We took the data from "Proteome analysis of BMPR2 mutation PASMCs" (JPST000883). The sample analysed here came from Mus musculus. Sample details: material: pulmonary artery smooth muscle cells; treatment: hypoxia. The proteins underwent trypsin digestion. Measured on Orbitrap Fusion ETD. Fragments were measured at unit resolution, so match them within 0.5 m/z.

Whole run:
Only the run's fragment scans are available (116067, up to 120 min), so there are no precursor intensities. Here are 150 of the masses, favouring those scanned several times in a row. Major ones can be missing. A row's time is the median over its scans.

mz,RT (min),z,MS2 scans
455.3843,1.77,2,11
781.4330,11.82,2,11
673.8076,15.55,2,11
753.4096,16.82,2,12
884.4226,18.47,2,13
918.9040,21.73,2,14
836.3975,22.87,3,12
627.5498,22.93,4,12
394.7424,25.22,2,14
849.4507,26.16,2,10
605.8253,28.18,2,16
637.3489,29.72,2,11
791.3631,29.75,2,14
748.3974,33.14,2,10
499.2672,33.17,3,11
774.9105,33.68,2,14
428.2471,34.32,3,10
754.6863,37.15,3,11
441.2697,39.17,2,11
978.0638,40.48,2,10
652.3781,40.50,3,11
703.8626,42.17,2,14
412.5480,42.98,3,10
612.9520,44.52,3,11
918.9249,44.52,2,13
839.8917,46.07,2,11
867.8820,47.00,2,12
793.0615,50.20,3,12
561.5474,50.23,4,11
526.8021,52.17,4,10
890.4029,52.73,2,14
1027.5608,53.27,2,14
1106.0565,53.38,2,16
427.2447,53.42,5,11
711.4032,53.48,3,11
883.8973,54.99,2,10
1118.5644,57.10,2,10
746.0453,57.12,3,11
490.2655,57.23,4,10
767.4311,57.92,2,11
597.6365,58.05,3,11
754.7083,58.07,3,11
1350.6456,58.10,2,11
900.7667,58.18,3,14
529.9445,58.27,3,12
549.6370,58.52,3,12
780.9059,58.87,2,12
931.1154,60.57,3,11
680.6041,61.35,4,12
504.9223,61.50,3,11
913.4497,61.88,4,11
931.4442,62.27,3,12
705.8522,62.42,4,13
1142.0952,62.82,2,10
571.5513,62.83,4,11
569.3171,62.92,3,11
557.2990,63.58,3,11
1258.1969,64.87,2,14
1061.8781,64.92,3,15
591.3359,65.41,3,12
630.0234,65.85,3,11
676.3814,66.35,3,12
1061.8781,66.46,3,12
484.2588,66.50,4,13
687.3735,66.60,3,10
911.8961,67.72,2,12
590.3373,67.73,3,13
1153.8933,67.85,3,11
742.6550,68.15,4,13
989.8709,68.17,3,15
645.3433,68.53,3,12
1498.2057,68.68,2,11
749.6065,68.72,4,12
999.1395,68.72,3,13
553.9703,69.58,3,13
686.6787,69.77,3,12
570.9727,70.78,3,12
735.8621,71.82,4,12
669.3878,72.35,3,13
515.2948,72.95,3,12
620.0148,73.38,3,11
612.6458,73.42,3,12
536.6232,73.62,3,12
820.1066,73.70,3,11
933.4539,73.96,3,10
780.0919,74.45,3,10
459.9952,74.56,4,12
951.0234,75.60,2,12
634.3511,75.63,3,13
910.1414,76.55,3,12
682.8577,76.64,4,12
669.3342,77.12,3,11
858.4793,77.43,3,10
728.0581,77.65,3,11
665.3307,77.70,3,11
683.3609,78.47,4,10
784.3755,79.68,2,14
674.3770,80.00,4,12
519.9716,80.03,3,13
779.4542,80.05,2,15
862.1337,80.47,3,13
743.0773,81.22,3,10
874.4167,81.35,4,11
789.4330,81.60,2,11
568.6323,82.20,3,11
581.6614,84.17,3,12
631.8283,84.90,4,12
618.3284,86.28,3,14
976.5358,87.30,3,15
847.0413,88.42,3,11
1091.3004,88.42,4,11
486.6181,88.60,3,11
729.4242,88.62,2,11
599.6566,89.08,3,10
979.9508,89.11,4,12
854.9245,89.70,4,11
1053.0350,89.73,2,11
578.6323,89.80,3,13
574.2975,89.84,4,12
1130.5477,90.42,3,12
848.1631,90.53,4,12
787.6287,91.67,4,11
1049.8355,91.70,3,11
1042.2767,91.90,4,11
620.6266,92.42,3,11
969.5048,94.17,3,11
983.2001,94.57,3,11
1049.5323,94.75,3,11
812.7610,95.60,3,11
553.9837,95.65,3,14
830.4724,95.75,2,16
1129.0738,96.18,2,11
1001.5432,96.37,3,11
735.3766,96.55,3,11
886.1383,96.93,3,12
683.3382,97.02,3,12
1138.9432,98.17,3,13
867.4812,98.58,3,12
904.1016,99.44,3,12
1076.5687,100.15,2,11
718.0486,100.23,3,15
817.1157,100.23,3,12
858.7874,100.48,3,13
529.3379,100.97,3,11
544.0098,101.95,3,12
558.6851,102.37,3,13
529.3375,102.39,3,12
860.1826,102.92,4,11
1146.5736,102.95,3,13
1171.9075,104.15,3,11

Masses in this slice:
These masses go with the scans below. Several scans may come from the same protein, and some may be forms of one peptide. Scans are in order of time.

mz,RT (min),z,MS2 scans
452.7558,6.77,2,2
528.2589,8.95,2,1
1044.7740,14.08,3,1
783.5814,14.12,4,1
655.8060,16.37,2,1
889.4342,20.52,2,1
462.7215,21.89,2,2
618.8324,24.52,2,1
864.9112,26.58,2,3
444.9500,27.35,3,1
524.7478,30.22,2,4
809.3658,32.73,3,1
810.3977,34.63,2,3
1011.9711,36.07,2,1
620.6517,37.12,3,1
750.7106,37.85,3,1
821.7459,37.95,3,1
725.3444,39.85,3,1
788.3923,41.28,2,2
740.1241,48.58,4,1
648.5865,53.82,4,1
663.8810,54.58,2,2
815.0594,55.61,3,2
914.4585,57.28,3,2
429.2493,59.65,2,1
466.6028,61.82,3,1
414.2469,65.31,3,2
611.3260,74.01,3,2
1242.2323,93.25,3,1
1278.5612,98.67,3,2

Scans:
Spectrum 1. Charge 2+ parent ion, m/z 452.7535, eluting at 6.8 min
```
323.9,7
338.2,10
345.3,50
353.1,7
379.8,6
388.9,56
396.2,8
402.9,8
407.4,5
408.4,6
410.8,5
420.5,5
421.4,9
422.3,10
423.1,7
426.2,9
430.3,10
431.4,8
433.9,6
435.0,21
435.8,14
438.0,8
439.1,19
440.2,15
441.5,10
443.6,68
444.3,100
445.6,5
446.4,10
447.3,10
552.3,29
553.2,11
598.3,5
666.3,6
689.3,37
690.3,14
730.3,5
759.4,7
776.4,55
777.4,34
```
Peak labels:
338.2 → y2 +YR
439.1 → y3 +T
552.3 → y4 +I
689.3 → y5 +H
345.3 → y5 2+
776.4 → y6 +S
388.9 → y6 2+
353.1 → b3 +KSH
730.3 → b6 +ITY
759.4 → y6-NH3
443.6 → p-H2O 2+
553.2 → y4 isotope
690.3 → y5 isotope
777.4 → y6 isotope
Top hit: KSHITYR
ID confidence: 0.99
Protein: Stromelysin-1 (Mmp3, P28862) (or a close relative)

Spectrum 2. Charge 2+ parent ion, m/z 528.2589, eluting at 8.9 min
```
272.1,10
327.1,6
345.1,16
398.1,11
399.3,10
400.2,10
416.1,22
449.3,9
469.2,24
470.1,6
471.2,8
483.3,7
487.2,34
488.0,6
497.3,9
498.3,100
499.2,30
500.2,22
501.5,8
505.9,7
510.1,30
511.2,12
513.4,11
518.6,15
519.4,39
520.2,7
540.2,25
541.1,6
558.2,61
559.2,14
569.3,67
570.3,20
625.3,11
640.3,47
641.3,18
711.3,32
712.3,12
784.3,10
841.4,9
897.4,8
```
Peak labels:
272.1 → y2 +PR
498.3 → y4 +PE
569.3 → y5 +A
640.3 → y6 +A
711.3 → y7 +A
897.4 → y9 +GE
449.3 → y9 2+
345.1 → b4
416.1 → b5 +A
487.2 → b6 +A
558.2 → b7 +A
784.3 → b9 +PE
327.1 → b4-H2O
398.1 → b5-H2O
469.2 → b6-H2O
540.2 → b7-H2O
519.4 → p-H2O 2+
470.1 → b6-H2O isotope
488.0 → b6 isotope
499.2 → y4 isotope
541.1 → b7-H2O isotope
559.2 → b7 isotope
570.3 → y5 isotope
641.3 → y6 isotope
712.3 → y7 isotope
Top hit: SAGEAAAPEPR
ID confidence: 0.99
Protein: Wolframin (Wfs1, P56695)

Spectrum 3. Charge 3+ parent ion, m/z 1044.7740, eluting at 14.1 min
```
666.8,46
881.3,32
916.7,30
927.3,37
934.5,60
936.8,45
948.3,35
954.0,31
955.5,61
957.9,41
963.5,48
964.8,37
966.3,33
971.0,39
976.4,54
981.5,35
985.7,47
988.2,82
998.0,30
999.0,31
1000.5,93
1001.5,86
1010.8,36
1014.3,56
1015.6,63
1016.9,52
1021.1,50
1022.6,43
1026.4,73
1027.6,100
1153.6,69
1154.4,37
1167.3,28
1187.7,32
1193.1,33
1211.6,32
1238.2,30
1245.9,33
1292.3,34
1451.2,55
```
Peak labels:
1153.6 → y20 2+
1245.9 → y22 2+ +AL
948.3 → y25 3+ +HSQ
963.5 → b8
936.8 → y17 2+ or b16 2+
Top hit: C(cam)EHSQALHC(cam)HPEAC(cam)GPDATC(cam)VNRPDGR with an M+1 precursor
ID confidence: 0.45
Next best: C(cam)EHSQALHC(cam)HPEAC(cam)GPDATC(cam)VN(deam)RPDGR (0.05); anything else (0.50)
Either deamidation, or the instrument picked a heavier isotope.
Protein: Basement membrane-specific heparan sulfate proteoglycan core protein (Hspg2, E9PZ16), if the peptide is right

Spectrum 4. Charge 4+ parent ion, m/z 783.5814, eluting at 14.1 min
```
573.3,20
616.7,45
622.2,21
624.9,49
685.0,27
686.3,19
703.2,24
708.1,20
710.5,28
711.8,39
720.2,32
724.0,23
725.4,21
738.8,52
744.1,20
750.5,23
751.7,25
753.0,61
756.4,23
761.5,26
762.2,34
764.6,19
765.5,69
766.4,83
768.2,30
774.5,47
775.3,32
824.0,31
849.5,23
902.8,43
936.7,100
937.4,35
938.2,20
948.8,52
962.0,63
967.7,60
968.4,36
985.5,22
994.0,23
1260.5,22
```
Peak labels:
708.1 → y13 2+
902.8 → y24 3+
744.1 → b12 2+
994.0 → b17 2+
967.7 → b25 3+
573.3 → y10 2+ or b14 3+
624.9 → y17 3+ or b16 3+
936.7 → y17 2+ or b16 2+
1260.5 → b10 or y11
Top hit: C(cam)EHSQALHC(cam)HPEAC(cam)GPDATC(cam)VNRPDGR
ID confidence: 0.90
Protein: Basement membrane-specific heparan sulfate proteoglycan core protein (Hspg2, E9PZ16)

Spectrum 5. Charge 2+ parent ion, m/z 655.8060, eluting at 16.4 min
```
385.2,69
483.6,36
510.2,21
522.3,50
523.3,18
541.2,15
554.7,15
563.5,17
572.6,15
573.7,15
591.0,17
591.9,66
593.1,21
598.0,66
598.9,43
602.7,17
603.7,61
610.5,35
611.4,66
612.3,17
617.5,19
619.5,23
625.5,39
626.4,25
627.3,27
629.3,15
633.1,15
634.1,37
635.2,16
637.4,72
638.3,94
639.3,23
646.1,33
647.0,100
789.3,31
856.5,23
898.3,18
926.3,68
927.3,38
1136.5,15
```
Peak labels:
385.2 → y3 +PLR
522.3 → y4 +H
483.6 → y7 2+ +FC(cam)H
541.2 → y8 2+ +D
591.9 → y9 2+ +T
627.3 → y10 2+ +A
789.3 → b7
926.3 → b8 +H
1136.5 → b10 +PL
898.3 → a8
647.0 → p-H2O 2+
523.3 → y4 isotope
927.3 → b8 isotope
Top hit: GATDFC(cam)HHPLR
ID confidence: 0.99
Protein: Steryl-sulfatase (Sts, P50427)

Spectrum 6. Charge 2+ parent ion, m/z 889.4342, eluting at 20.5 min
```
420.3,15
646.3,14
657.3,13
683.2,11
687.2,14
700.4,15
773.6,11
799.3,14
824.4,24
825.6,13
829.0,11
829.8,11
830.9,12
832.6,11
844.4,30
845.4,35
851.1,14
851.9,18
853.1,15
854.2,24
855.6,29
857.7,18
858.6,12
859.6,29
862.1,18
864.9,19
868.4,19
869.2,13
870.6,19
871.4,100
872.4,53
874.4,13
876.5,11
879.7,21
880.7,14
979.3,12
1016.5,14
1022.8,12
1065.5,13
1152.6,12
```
Peak labels:
700.4 → y6
799.3 → y7 +V
1065.5 → y9 +HE
1152.6 → y10 +S
979.3 → b9
Top hit: SESGQHSHEVQGLLNR
ID confidence: 0.90
Protein: UL16 binding protein 1 (Ulbp1, Q8HWA3)

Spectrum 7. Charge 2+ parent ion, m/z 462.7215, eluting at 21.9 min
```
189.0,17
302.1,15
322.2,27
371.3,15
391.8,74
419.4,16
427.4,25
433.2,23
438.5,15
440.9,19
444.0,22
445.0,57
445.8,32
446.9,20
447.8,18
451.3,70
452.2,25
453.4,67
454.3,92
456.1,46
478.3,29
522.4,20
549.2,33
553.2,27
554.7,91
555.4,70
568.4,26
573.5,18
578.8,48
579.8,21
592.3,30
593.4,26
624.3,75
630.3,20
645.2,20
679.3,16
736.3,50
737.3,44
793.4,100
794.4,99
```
Peak labels:
322.2 → y2 +FR
478.3 → y4 +GV
592.3 → y5 +N
679.3 → y6 +S
736.3 → y7 +G
793.4 → y8 +G
189.0 → b2 +MG
453.4 → p-H2O 2+
Top hit: MGGSNGVFR
ID confidence: 0.99
Protein: Steryl-sulfatase (Sts, P50427)

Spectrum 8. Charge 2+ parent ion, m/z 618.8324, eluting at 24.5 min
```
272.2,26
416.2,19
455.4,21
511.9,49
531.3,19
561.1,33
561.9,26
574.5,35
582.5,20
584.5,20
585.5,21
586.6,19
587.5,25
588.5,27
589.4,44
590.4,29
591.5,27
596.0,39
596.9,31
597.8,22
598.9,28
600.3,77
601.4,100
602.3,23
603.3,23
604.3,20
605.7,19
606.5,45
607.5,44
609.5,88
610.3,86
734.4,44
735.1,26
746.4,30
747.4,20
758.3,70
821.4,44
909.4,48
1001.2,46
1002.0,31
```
Peak labels:
416.2 → y3 +LQR
531.3 → y4 +D
746.4 → y6 +SK
909.4 → y7 +Y
455.4 → y7 2+
511.9 → y8 2+ +I
821.4 → b7
609.5 → p-H2O 2+
Top hit: DVIYSKDLQR
ID confidence: 0.99
Protein: Vitamin K-dependent protein S (Pros1, Q08761)

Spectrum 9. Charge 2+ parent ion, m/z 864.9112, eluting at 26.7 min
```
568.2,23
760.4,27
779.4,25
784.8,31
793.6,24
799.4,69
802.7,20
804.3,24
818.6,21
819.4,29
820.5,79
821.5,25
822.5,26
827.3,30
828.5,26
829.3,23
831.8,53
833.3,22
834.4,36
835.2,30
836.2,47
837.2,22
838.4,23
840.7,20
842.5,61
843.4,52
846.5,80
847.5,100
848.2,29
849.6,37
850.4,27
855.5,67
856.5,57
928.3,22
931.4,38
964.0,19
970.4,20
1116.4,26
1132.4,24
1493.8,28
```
Peak labels:
760.4 → y8
1116.4 → y11-NH3
838.4 → b6-NH3
568.2 → a4
827.3 → a6
Top hit: RFYEQMNGPVTSGSR
ID confidence: 0.60
Next best: anything else (0.40)
Protein: Elongation factor 1-delta (Eef1d, P57776), if the peptide is right

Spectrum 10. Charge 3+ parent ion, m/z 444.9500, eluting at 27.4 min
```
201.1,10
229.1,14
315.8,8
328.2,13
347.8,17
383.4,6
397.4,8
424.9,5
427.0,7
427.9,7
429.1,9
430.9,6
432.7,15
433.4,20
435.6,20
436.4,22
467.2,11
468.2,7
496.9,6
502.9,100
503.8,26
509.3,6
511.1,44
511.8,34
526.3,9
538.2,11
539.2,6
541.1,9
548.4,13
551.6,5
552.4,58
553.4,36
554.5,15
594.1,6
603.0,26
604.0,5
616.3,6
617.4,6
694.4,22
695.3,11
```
Peak labels:
694.4 → y6
347.8 → y6 2+
496.9 → y9 2+ +GQL
603.0 → y11 2+ +VI
526.3 → b5
229.1 → y2-NH3
467.2 → y4-NH3
509.3 → b5-NH3
695.3 → y6 isotope
Top hit: KVIGQLPLHTVK
ID confidence: 0.99
Protein: E3 ubiquitin-protein ligase RNF149 (Rnf149, Q3U2C5)

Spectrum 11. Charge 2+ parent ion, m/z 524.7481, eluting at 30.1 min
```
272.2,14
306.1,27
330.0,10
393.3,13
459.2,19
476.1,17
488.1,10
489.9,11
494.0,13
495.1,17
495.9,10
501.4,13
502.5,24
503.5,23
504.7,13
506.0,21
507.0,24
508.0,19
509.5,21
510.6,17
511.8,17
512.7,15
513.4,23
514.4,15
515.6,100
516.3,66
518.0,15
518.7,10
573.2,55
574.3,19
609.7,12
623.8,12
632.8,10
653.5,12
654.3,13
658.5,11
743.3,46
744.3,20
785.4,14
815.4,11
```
Peak labels:
272.2 → y2 +PR
573.2 → y5 +PGF
330.0 → b3-NH3
476.1 → b4 or y4
515.6 → p-H2O 2+
574.3 → y5 isotope
Top hit: QSMEPGFPR
ID confidence: 0.90
Protein: Stromelysin-1 (Mmp3, P28862)

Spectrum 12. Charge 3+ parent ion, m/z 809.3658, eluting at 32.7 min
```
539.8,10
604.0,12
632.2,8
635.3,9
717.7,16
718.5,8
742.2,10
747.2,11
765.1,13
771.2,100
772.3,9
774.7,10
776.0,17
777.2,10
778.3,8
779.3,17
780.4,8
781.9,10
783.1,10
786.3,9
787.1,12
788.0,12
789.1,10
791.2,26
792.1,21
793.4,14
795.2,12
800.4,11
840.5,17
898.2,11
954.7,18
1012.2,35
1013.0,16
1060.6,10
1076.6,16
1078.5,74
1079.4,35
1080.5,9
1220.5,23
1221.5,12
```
Peak labels:
635.3 → y6
795.2 → y7 +C(cam)
1078.5 → y10 +PSV
539.8 → y10 2+
604.0 → y11 2+ +K
776.0 → y14 2+ +C(cam)AL
840.5 → y15 2+ +E
898.2 → y16 2+ +D
954.7 → y17 2+ +L
1012.2 → y18 2+ +D
771.2 → y20 3+ +C(cam)K
632.2 → b5
747.2 → b6 +D
1220.5 → b10
1060.6 → b19 2+
1079.4 → y10 isotope
1221.5 → b10 isotope
Top hit: DC(cam)KDLDEC(cam)ALKPSVC(cam)GTAVC(cam)K
ID confidence: 0.99
Protein: Vitamin K-dependent protein S (Pros1, Q08761)

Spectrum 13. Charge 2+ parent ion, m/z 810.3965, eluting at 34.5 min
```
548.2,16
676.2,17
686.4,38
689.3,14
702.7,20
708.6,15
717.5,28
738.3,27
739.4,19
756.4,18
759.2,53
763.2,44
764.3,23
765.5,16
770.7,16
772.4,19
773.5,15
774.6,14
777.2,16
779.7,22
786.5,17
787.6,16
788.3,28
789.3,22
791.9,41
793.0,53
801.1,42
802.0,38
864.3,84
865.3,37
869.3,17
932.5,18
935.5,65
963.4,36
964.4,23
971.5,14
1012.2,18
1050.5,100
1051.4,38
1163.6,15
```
Peak labels:
548.2 → y4
676.2 → y5 +Q
763.2 → y6 +S
864.3 → y7 +T
963.4 → y8 +V
1050.5 → y9 +S
1163.6 → y10 +L
717.5 → y13 2+ +VGN
756.4 → b8
738.3 → b8-H2O
801.1 → p-H2O 2+
764.3 → y6 isotope
865.3 → y7 isotope
964.4 → y8 isotope
1051.4 → y9 isotope
Top hit: VSVGNLSVTSQDEER
ID confidence: 0.99
Protein: E3 ubiquitin-protein ligase RNF149 (Rnf149, Q3U2C5)

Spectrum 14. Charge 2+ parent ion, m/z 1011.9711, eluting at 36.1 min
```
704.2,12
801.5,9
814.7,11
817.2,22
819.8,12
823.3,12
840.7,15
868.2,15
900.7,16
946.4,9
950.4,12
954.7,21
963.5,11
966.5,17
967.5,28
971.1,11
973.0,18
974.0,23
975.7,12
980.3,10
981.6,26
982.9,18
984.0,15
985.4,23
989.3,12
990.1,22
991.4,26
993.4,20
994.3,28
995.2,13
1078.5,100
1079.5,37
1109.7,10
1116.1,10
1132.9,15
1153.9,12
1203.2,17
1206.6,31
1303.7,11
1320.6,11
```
Compared with scan 12, the neutral mass is about 403.15 Da lighter. Recurring here: that scan's y10 and y17 2+. Shifted by that mass: scan 12's b10 to 817.2 (b7 here).
Peak labels:
1078.5 → y10
1206.6 → y11 +K
954.7 → y17 2+
704.2 → b6
817.2 → b7 +L
963.5 → y9-H2O
1079.5 → y10 isotope
Top hit: DLDEC(cam)ALKPSVC(cam)GTAVC(cam)K
ID confidence: 0.90
Protein: Vitamin K-dependent protein S (Pros1, Q08761)

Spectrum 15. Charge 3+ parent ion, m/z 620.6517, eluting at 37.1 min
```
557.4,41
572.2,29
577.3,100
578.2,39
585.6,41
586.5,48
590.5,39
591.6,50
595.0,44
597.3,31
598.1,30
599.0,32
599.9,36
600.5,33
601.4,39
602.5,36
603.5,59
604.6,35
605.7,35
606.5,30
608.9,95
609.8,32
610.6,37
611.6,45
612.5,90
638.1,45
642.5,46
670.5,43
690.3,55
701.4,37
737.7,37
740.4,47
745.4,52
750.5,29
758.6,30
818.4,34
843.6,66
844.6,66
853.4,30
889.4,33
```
Peak labels:
577.3 → y4
690.3 → y5 +L
818.4 → y6 +Q
889.4 → y7 +A
603.5 → y10 2+ +STQ
642.5 → b12 2+
750.5 → b14 2+ +SE
843.6 → b15 2+ +W
572.2 → y14-H2O 3+
578.2 → y4 isotope
Top hit: AGRELQSTQAQLSEWR
ID confidence: 0.90
Protein: Myosin-14 (Myh14, Q6URW6)

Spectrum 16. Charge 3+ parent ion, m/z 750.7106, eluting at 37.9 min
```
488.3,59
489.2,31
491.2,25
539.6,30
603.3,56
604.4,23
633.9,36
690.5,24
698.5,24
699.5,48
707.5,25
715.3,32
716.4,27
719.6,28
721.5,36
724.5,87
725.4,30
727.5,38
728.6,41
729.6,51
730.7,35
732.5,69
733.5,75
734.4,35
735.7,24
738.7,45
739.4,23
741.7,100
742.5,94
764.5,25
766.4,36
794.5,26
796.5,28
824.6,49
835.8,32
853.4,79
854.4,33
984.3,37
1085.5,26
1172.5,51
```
Peak labels:
603.3 → y5
766.4 → y6 +Y
853.4 → y7 +S
984.3 → y8 +M
1085.5 → y9 +T
1172.5 → y10 +S
715.3 → y13 2+ +ASV
724.5 → b7
539.6 → b11 2+
633.9 → b13 2+ +ST
699.5 → b14 2+ +M
824.6 → b16 2+ +SY
690.5 → b14-H2O 2+
604.4 → y5 isotope
725.4 → b7 isotope
854.4 → y7 isotope
Top hit: GRKEPGVPASVSTMSYGELER
ID confidence: 0.90
Protein: Myosin-14 (Myh14, Q6URW6)

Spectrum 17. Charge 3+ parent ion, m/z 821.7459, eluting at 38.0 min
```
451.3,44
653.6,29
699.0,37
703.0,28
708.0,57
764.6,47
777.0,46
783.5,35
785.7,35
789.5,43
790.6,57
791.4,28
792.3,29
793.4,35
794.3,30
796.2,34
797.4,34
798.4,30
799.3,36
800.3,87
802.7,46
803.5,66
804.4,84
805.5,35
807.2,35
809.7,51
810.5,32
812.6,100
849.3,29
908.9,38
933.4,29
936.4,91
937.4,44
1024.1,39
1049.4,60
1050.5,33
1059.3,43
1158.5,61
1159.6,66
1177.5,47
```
Peak labels:
849.3 → y7
936.4 → y8 +S
1049.4 → y9 +L
1177.5 → y10 +Q
703.0 → y12 2+ +VK
1158.5 → b11
708.0 → b13 2+ +KQ
764.6 → b14 2+ +L
1024.1 → b19 2+
653.6 → y11 2+ or y17-H2O 3+
937.4 → y8 isotope
1050.5 → y9 isotope
Top hit: KGITSENEAEVKQLSSETDLER
ID confidence: 0.90
Protein: Wolframin (Wfs1, P56695)

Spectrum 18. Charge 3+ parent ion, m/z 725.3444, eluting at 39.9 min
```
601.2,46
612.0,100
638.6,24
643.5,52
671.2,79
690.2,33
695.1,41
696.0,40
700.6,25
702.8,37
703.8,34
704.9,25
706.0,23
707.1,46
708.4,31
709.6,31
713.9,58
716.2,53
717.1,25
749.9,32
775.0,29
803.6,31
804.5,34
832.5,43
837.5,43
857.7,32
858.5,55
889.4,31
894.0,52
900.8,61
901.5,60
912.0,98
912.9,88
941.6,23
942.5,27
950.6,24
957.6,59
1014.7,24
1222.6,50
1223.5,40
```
Peak labels:
889.4 → y8
775.0 → y14 2+
832.5 → y15 2+ +D
900.8 → y16 2+ +H
601.2 → y16 3+
957.6 → y17 2+ +L
638.6 → y17 3+
671.2 → y18 3+ +P
643.5 → b11 2+
837.5 → b15 2+
894.0 → b16 2+ +L
950.6 → b17 2+ +L
1014.7 → b18 2+ +Q
941.6 → b17-H2O 2+
Top hit: YPLHDSARDDDAGMELLQK
ID confidence: 0.99
Protein: Stromelysin-1 (Mmp3, P28862)

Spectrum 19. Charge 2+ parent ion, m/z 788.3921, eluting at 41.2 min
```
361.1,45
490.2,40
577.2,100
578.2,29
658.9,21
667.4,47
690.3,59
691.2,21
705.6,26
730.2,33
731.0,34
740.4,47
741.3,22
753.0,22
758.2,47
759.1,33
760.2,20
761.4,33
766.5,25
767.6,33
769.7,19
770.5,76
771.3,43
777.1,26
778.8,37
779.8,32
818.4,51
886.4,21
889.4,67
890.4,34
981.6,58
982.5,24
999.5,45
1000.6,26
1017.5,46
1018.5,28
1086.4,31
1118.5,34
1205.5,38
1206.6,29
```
Relative to scan 15, the neutral mass is about 284.16 Da lighter. Recurring here: that scan's y4, y5, y6 and y7.
Peak labels:
361.1 → y2 +WR
490.2 → y3 +E
577.2 → y4 +S
690.3 → y5 +L
818.4 → y6 +Q
889.4 → y7 +A
1017.5 → y8 +Q
1118.5 → y9 +T
1205.5 → y10 +S
667.4 → y11 2+ +Q
758.2 → b7
886.4 → b8 +Q
999.5 → b9 +L
1086.4 → b10 +S
740.4 → b7-H2O
578.2 → y4 isotope
691.2 → y5 isotope
890.4 → y7 isotope
1000.6 → b9 isotope
1018.5 → y8 isotope
1206.6 → y10 isotope
Top hit: ELQSTQAQLSEWR
ID confidence: 0.99
Protein: Myosin-14 (Myh14, Q6URW6)

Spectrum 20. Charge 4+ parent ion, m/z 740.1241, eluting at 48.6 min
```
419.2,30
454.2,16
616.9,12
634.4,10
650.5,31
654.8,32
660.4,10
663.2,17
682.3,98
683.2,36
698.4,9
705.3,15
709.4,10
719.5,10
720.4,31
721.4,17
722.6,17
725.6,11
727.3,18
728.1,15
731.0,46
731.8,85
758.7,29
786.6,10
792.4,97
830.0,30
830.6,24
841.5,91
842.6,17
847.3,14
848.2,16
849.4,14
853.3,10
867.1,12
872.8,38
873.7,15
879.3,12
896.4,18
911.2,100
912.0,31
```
Peak labels: -
Top hit: unidentified

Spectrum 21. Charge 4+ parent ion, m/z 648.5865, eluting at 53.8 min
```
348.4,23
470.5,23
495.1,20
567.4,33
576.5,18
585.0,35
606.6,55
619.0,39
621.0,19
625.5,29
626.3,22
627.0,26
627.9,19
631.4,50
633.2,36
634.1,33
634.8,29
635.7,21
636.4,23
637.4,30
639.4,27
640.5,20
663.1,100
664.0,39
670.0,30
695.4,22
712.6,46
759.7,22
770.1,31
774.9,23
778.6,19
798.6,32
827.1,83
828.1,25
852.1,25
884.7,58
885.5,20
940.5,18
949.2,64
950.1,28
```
Peak labels:
606.6 → y10 2+
663.1 → y11 2+ +I
712.6 → y12 2+ +V
770.1 → y13 2+ +D
798.6 → y14 2+ +G
827.1 → y15 2+ +G
884.7 → y16 2+ +D
949.2 → y17 2+ +E
633.2 → y17 3+
774.9 → y21 3+
567.4 → b5
695.4 → b6 +Q
348.4 → b6 2+
470.5 → b8 2+ +ED
585.0 → b11 2+ +GGD
625.5 → b12-H2O 2+
Top hit: IRPTVQEDGGDVIYRGFEDGIVR
ID confidence: 0.99
Protein: NFU1 iron-sulfur cluster scaffold homolog, mitochondrial (Nfu1, Q9QZ23)

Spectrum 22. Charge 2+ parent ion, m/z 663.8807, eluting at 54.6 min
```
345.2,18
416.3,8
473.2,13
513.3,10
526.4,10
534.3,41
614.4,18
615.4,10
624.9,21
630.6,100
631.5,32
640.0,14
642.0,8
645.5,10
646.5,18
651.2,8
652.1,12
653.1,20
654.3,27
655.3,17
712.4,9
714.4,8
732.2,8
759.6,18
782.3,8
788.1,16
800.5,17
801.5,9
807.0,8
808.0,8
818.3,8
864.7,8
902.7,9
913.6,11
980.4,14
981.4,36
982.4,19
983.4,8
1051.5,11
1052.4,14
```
Peak labels:
416.3 → y3 +LRK
513.3 → y4 +P
614.4 → y5 +T
800.5 → y6 +W
913.6 → y7 +L
801.5 → y6 isotope
Top hit: NGLELWTPLRK
ID confidence: 0.90
Protein: Vitamin K-dependent protein S (Pros1, Q08761)

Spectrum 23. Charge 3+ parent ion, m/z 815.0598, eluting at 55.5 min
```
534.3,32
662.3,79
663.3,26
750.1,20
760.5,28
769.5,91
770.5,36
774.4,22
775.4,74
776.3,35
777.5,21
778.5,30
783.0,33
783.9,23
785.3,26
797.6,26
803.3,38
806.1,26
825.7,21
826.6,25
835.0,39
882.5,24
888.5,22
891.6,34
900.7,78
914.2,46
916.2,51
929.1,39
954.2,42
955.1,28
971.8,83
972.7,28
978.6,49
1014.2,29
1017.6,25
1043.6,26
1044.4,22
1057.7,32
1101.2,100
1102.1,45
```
Peak labels:
534.3 → y4
662.3 → y5 +Q
775.4 → y6 +L
888.5 → y7 +L
1017.6 → y8 +E
750.1 → y12 2+
914.2 → y15 2+ +SQL
978.6 → y16 2+ +E
1014.2 → y17 2+ +A
1057.7 → y18 2+ +S
1101.2 → y19 2+ +S
778.5 → b14 2+
835.0 → b15 2+ +L
891.6 → b16 2+ +L
797.6 → y13-H2O 2+
882.5 → b16-H2O 2+
663.3 → y5 isotope
776.3 → y6 isotope
Top hit: ELSSAESQLHDTQELLQEETR
ID confidence: 0.99
Protein: Myosin-14 (Myh14, Q6URW6)

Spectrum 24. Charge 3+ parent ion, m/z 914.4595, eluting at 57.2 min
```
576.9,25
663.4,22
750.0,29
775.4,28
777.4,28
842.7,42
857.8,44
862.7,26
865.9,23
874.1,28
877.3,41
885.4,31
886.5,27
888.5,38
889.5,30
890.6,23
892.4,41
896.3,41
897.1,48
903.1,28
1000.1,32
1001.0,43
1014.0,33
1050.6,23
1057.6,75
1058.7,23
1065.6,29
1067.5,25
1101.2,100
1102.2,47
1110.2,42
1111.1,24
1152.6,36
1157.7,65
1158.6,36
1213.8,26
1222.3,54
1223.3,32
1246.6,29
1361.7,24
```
Relative to scan 23, the neutral mass is about 298.20 Da heavier. Recurring here: that scan's y6, y7, y12 2+, y17 2+, y18 2+ and y19 2+.
Peak labels:
775.4 → y6
888.5 → y7 +L
1246.6 → y10 +TQE
1361.7 → y11 +D
750.0 → y12 2+ +H
1014.0 → y17 2+
1057.6 → y18 2+ +S
1101.2 → y19 2+ +S
1157.7 → y20 2+ +L
1222.3 → y21 2+ +E
857.8 → y22 3+ +K
Top hit: LGKELSSAESQLHDTQELLQEETR
ID confidence: 0.90
Protein: Myosin-14 (Myh14, Q6URW6)

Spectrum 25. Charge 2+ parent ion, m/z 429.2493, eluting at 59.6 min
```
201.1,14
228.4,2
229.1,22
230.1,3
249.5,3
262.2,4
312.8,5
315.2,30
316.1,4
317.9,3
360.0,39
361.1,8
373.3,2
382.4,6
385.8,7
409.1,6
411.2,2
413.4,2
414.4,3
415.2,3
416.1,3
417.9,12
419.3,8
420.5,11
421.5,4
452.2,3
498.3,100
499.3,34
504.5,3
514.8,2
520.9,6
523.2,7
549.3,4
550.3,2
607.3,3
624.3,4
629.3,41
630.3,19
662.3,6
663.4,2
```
Peak labels:
498.3 → y4
629.3 → y5 +M
315.2 → y5 2+
229.1 → b2 +DL
360.0 → b3 +M
201.1 → a2
420.5 → p-H2O 2+
361.1 → b3 isotope
499.3 → y4 isotope
630.3 → y5 isotope
Top hit: DLMPLLR
ID confidence: 0.70
Next best: anything else (0.30)
Protein: Steryl-sulfatase (Sts, P50427), if the peptide is right

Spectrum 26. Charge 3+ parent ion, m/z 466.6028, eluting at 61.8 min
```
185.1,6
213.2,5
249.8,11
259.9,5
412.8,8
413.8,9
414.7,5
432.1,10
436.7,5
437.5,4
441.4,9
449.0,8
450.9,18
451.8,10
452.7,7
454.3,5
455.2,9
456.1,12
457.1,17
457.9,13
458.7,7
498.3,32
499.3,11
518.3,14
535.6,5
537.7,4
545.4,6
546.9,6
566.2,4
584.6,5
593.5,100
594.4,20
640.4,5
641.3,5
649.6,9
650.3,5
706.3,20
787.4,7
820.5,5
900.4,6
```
Peak labels:
498.3 → y4
249.8 → y4 2+
593.5 → y10 2+
649.6 → y11 2+ +I
213.2 → b2 +VI
900.4 → b8
450.9 → b8 2+
546.9 → b10-H2O 2+
185.1 → a2
Top hit: VIDGRDLMPLLR
ID confidence: 0.90
Protein: Steryl-sulfatase (Sts, P50427)

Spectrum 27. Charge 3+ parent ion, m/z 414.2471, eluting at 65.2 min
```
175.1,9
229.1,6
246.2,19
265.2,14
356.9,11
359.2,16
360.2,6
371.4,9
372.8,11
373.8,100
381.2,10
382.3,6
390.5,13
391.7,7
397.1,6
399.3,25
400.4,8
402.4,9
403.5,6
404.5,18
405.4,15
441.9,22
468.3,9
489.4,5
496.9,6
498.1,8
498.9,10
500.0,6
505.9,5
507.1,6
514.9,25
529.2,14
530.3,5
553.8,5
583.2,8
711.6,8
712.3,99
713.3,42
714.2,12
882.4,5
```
Peak labels:
175.1 → y1 +R
246.2 → y2 +A
359.2 → y3 +L
529.2 → y5 +LG
265.2 → y5 2+
514.9 → y10 2+
468.3 → b5
583.2 → b6 +D
712.3 → b7 +E
356.9 → b7 2+
882.4 → b9 +LG
441.9 → b9 2+
229.1 → y2-NH3
399.3 → y4-NH3
505.9 → y10-H2O 2+
404.5 → b8-H2O 2+
489.4 → b10-H2O 2+
400.4 → y4-NH3 isotope
530.3 → y5 isotope
713.3 → b7 isotope
Top hit: VLAALDELGLAR
ID confidence: 0.99
Protein: Steryl-sulfatase (Sts, P50427)

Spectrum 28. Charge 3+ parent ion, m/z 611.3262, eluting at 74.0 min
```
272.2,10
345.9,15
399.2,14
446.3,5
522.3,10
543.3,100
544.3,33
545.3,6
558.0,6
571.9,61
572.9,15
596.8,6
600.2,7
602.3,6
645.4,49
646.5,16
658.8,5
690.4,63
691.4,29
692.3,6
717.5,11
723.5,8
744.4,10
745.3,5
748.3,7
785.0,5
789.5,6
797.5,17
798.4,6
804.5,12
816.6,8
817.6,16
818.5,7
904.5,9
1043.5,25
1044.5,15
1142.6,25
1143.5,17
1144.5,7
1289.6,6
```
Peak labels:
446.3 → y4
543.3 → y5 +P
272.2 → y5 2+
690.4 → y6 +F
345.9 → y6 2+
789.5 → y7 +V
904.5 → y8 +D
717.5 → y13 2+
817.6 → y15 2+ +AE
399.2 → b4
797.5 → b8
1043.5 → b10 +MD
522.3 → b10 2+
1142.6 → b11 +V
571.9 → b11 2+
1289.6 → b12 +F
645.4 → b12 2+
744.4 → b14 2+ +PT
785.0 → b15-H2O 2+
544.3 → y5 isotope
691.4 → y6 isotope
798.4 → b8 isotope
1044.5 → b10 isotope
1143.5 → b11 isotope
Top hit: VVAEPTSLMDVFPTVAR
ID confidence: 0.99
Protein: Steryl-sulfatase (Sts, P50427)

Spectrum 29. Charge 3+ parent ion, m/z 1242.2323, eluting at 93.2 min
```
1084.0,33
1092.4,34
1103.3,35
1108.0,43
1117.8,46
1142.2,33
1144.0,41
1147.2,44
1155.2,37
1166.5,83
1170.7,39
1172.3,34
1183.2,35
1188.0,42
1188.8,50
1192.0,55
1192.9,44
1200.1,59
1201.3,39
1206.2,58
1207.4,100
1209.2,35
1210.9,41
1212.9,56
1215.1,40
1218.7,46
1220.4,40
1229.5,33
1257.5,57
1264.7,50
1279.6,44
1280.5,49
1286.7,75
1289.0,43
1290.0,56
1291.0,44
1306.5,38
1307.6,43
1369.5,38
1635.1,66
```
Peak labels: -
Top hit: not identified

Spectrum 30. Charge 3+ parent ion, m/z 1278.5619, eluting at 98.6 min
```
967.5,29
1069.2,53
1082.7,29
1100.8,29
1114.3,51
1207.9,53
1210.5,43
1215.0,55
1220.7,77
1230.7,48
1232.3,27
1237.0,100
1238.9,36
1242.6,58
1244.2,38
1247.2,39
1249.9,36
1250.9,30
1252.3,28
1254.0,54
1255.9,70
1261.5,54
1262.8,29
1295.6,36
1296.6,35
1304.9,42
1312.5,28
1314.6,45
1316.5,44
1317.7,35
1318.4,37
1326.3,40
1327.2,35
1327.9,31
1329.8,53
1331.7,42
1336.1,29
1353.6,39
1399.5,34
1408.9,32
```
Peak labels:
1210.5 → y11
1326.3 → y24 2+
1295.6 → b11
1312.5 → b23 2+
1296.6 → b11 isotope
Top hit: SGIQNMLQFYIPEVEGVEQVMDDDESDEKEANSS with an M+1 precursor
ID confidence: 0.30
Next best: anything else (0.70)
Protein: NFU1 iron-sulfur cluster scaffold homolog, mitochondrial (Nfu1, Q9QZ23), if the peptide is right

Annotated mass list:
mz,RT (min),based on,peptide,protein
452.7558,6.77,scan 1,KSHITYR,Mmp3 (or a close relative)
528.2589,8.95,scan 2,SAGEAAAPEPR,Wfs1
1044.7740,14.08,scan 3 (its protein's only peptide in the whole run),C(cam)EHSQALHC(cam)HPEAC(cam)GPDATC(cam)VNRPDGR with an M+1 precursor (only a guess),"Hspg2, if the peptide is right (rests on one peptide)"
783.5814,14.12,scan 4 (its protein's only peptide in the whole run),C(cam)EHSQALHC(cam)HPEAC(cam)GPDATC(cam)VNRPDGR,Hspg2 (rests on one peptide)
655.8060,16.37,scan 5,GATDFC(cam)HHPLR,Sts
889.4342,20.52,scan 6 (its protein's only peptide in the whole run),SESGQHSHEVQGLLNR,Ulbp1 (rests on one peptide)
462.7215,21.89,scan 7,MGGSNGVFR,Sts
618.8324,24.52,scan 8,DVIYSKDLQR,Pros1
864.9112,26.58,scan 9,RFYEQMNGPVTSGSR (uncertain),"Eef1d, if the peptide is right"
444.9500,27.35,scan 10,KVIGQLPLHTVK,Rnf149
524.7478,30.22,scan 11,QSMEPGFPR,Mmp3
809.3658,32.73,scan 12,DC(cam)KDLDEC(cam)ALKPSVC(cam)GTAVC(cam)K,Pros1
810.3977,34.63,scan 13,VSVGNLSVTSQDEER,Rnf149
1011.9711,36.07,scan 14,DLDEC(cam)ALKPSVC(cam)GTAVC(cam)K,Pros1
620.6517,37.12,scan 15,AGRELQSTQAQLSEWR,Myh14
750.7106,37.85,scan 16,GRKEPGVPASVSTMSYGELER,Myh14
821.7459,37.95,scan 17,KGITSENEAEVKQLSSETDLER,Wfs1
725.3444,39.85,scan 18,YPLHDSARDDDAGMELLQK,Mmp3
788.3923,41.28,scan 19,ELQSTQAQLSEWR,Myh14
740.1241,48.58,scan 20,unknown,-
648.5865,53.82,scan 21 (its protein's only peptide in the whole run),IRPTVQEDGGDVIYRGFEDGIVR,Nfu1 (rests on one peptide)
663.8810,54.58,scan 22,NGLELWTPLRK,Pros1
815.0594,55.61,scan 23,ELSSAESQLHDTQELLQEETR,Myh14
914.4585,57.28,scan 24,LGKELSSAESQLHDTQELLQEETR,Myh14
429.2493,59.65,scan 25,DLMPLLR (uncertain),"Sts, if the peptide is right"
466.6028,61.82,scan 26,VIDGRDLMPLLR,Sts
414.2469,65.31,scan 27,VLAALDELGLAR,Sts
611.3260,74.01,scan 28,VVAEPTSLMDVFPTVAR,Sts
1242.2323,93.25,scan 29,unknown,-
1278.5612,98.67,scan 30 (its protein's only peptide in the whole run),SGIQNMLQFYIPEVEGVEQVMDDDESDEKEANSS with an M+1 precursor (only a guess),"Nfu1, if the peptide is right (rests on one peptide)"

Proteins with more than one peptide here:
- Scans 1, 11 and 18: 3 peptides of Stromelysin-1 (Mmp3, P28862). These scans cover residues 18-36, 111-117 and 416-424 of its 477 residues. 1 of the peptides could also come from a close relative.
- Scans 2 and 17: 2 peptides of Wolframin (Wfs1, P56695). These scans cover residues 55-65 and 154-175 of its 890 residues.
- Scans 5, 7, 26, 27 and 28: 5 peptides of Steryl-sulfatase (Sts, P50427). These scans cover residues 151-161, 330-341, 365-373, 401-417 and 428-439 of its 624 residues. Scan 25 may belong here too.
- Scans 8, 12, 14 and 22: 4 peptides of Vitamin K-dependent protein S (Pros1, Q08761). These scans cover residues 198-218 and 581-601 of its 675 residues.
- Scans 10 and 13: 2 peptides of E3 ubiquitin-protein ligase RNF149 (Rnf149, Q3U2C5). These scans cover residues 241-252 and 335-349 of its 394 residues.
- Scans 15, 16, 19, 23 and 24: 5 peptides of Myosin-14 (Myh14, Q6URW6). These scans cover residues 220-240, 1327-1350 and 1383-1398 of its 2000 residues.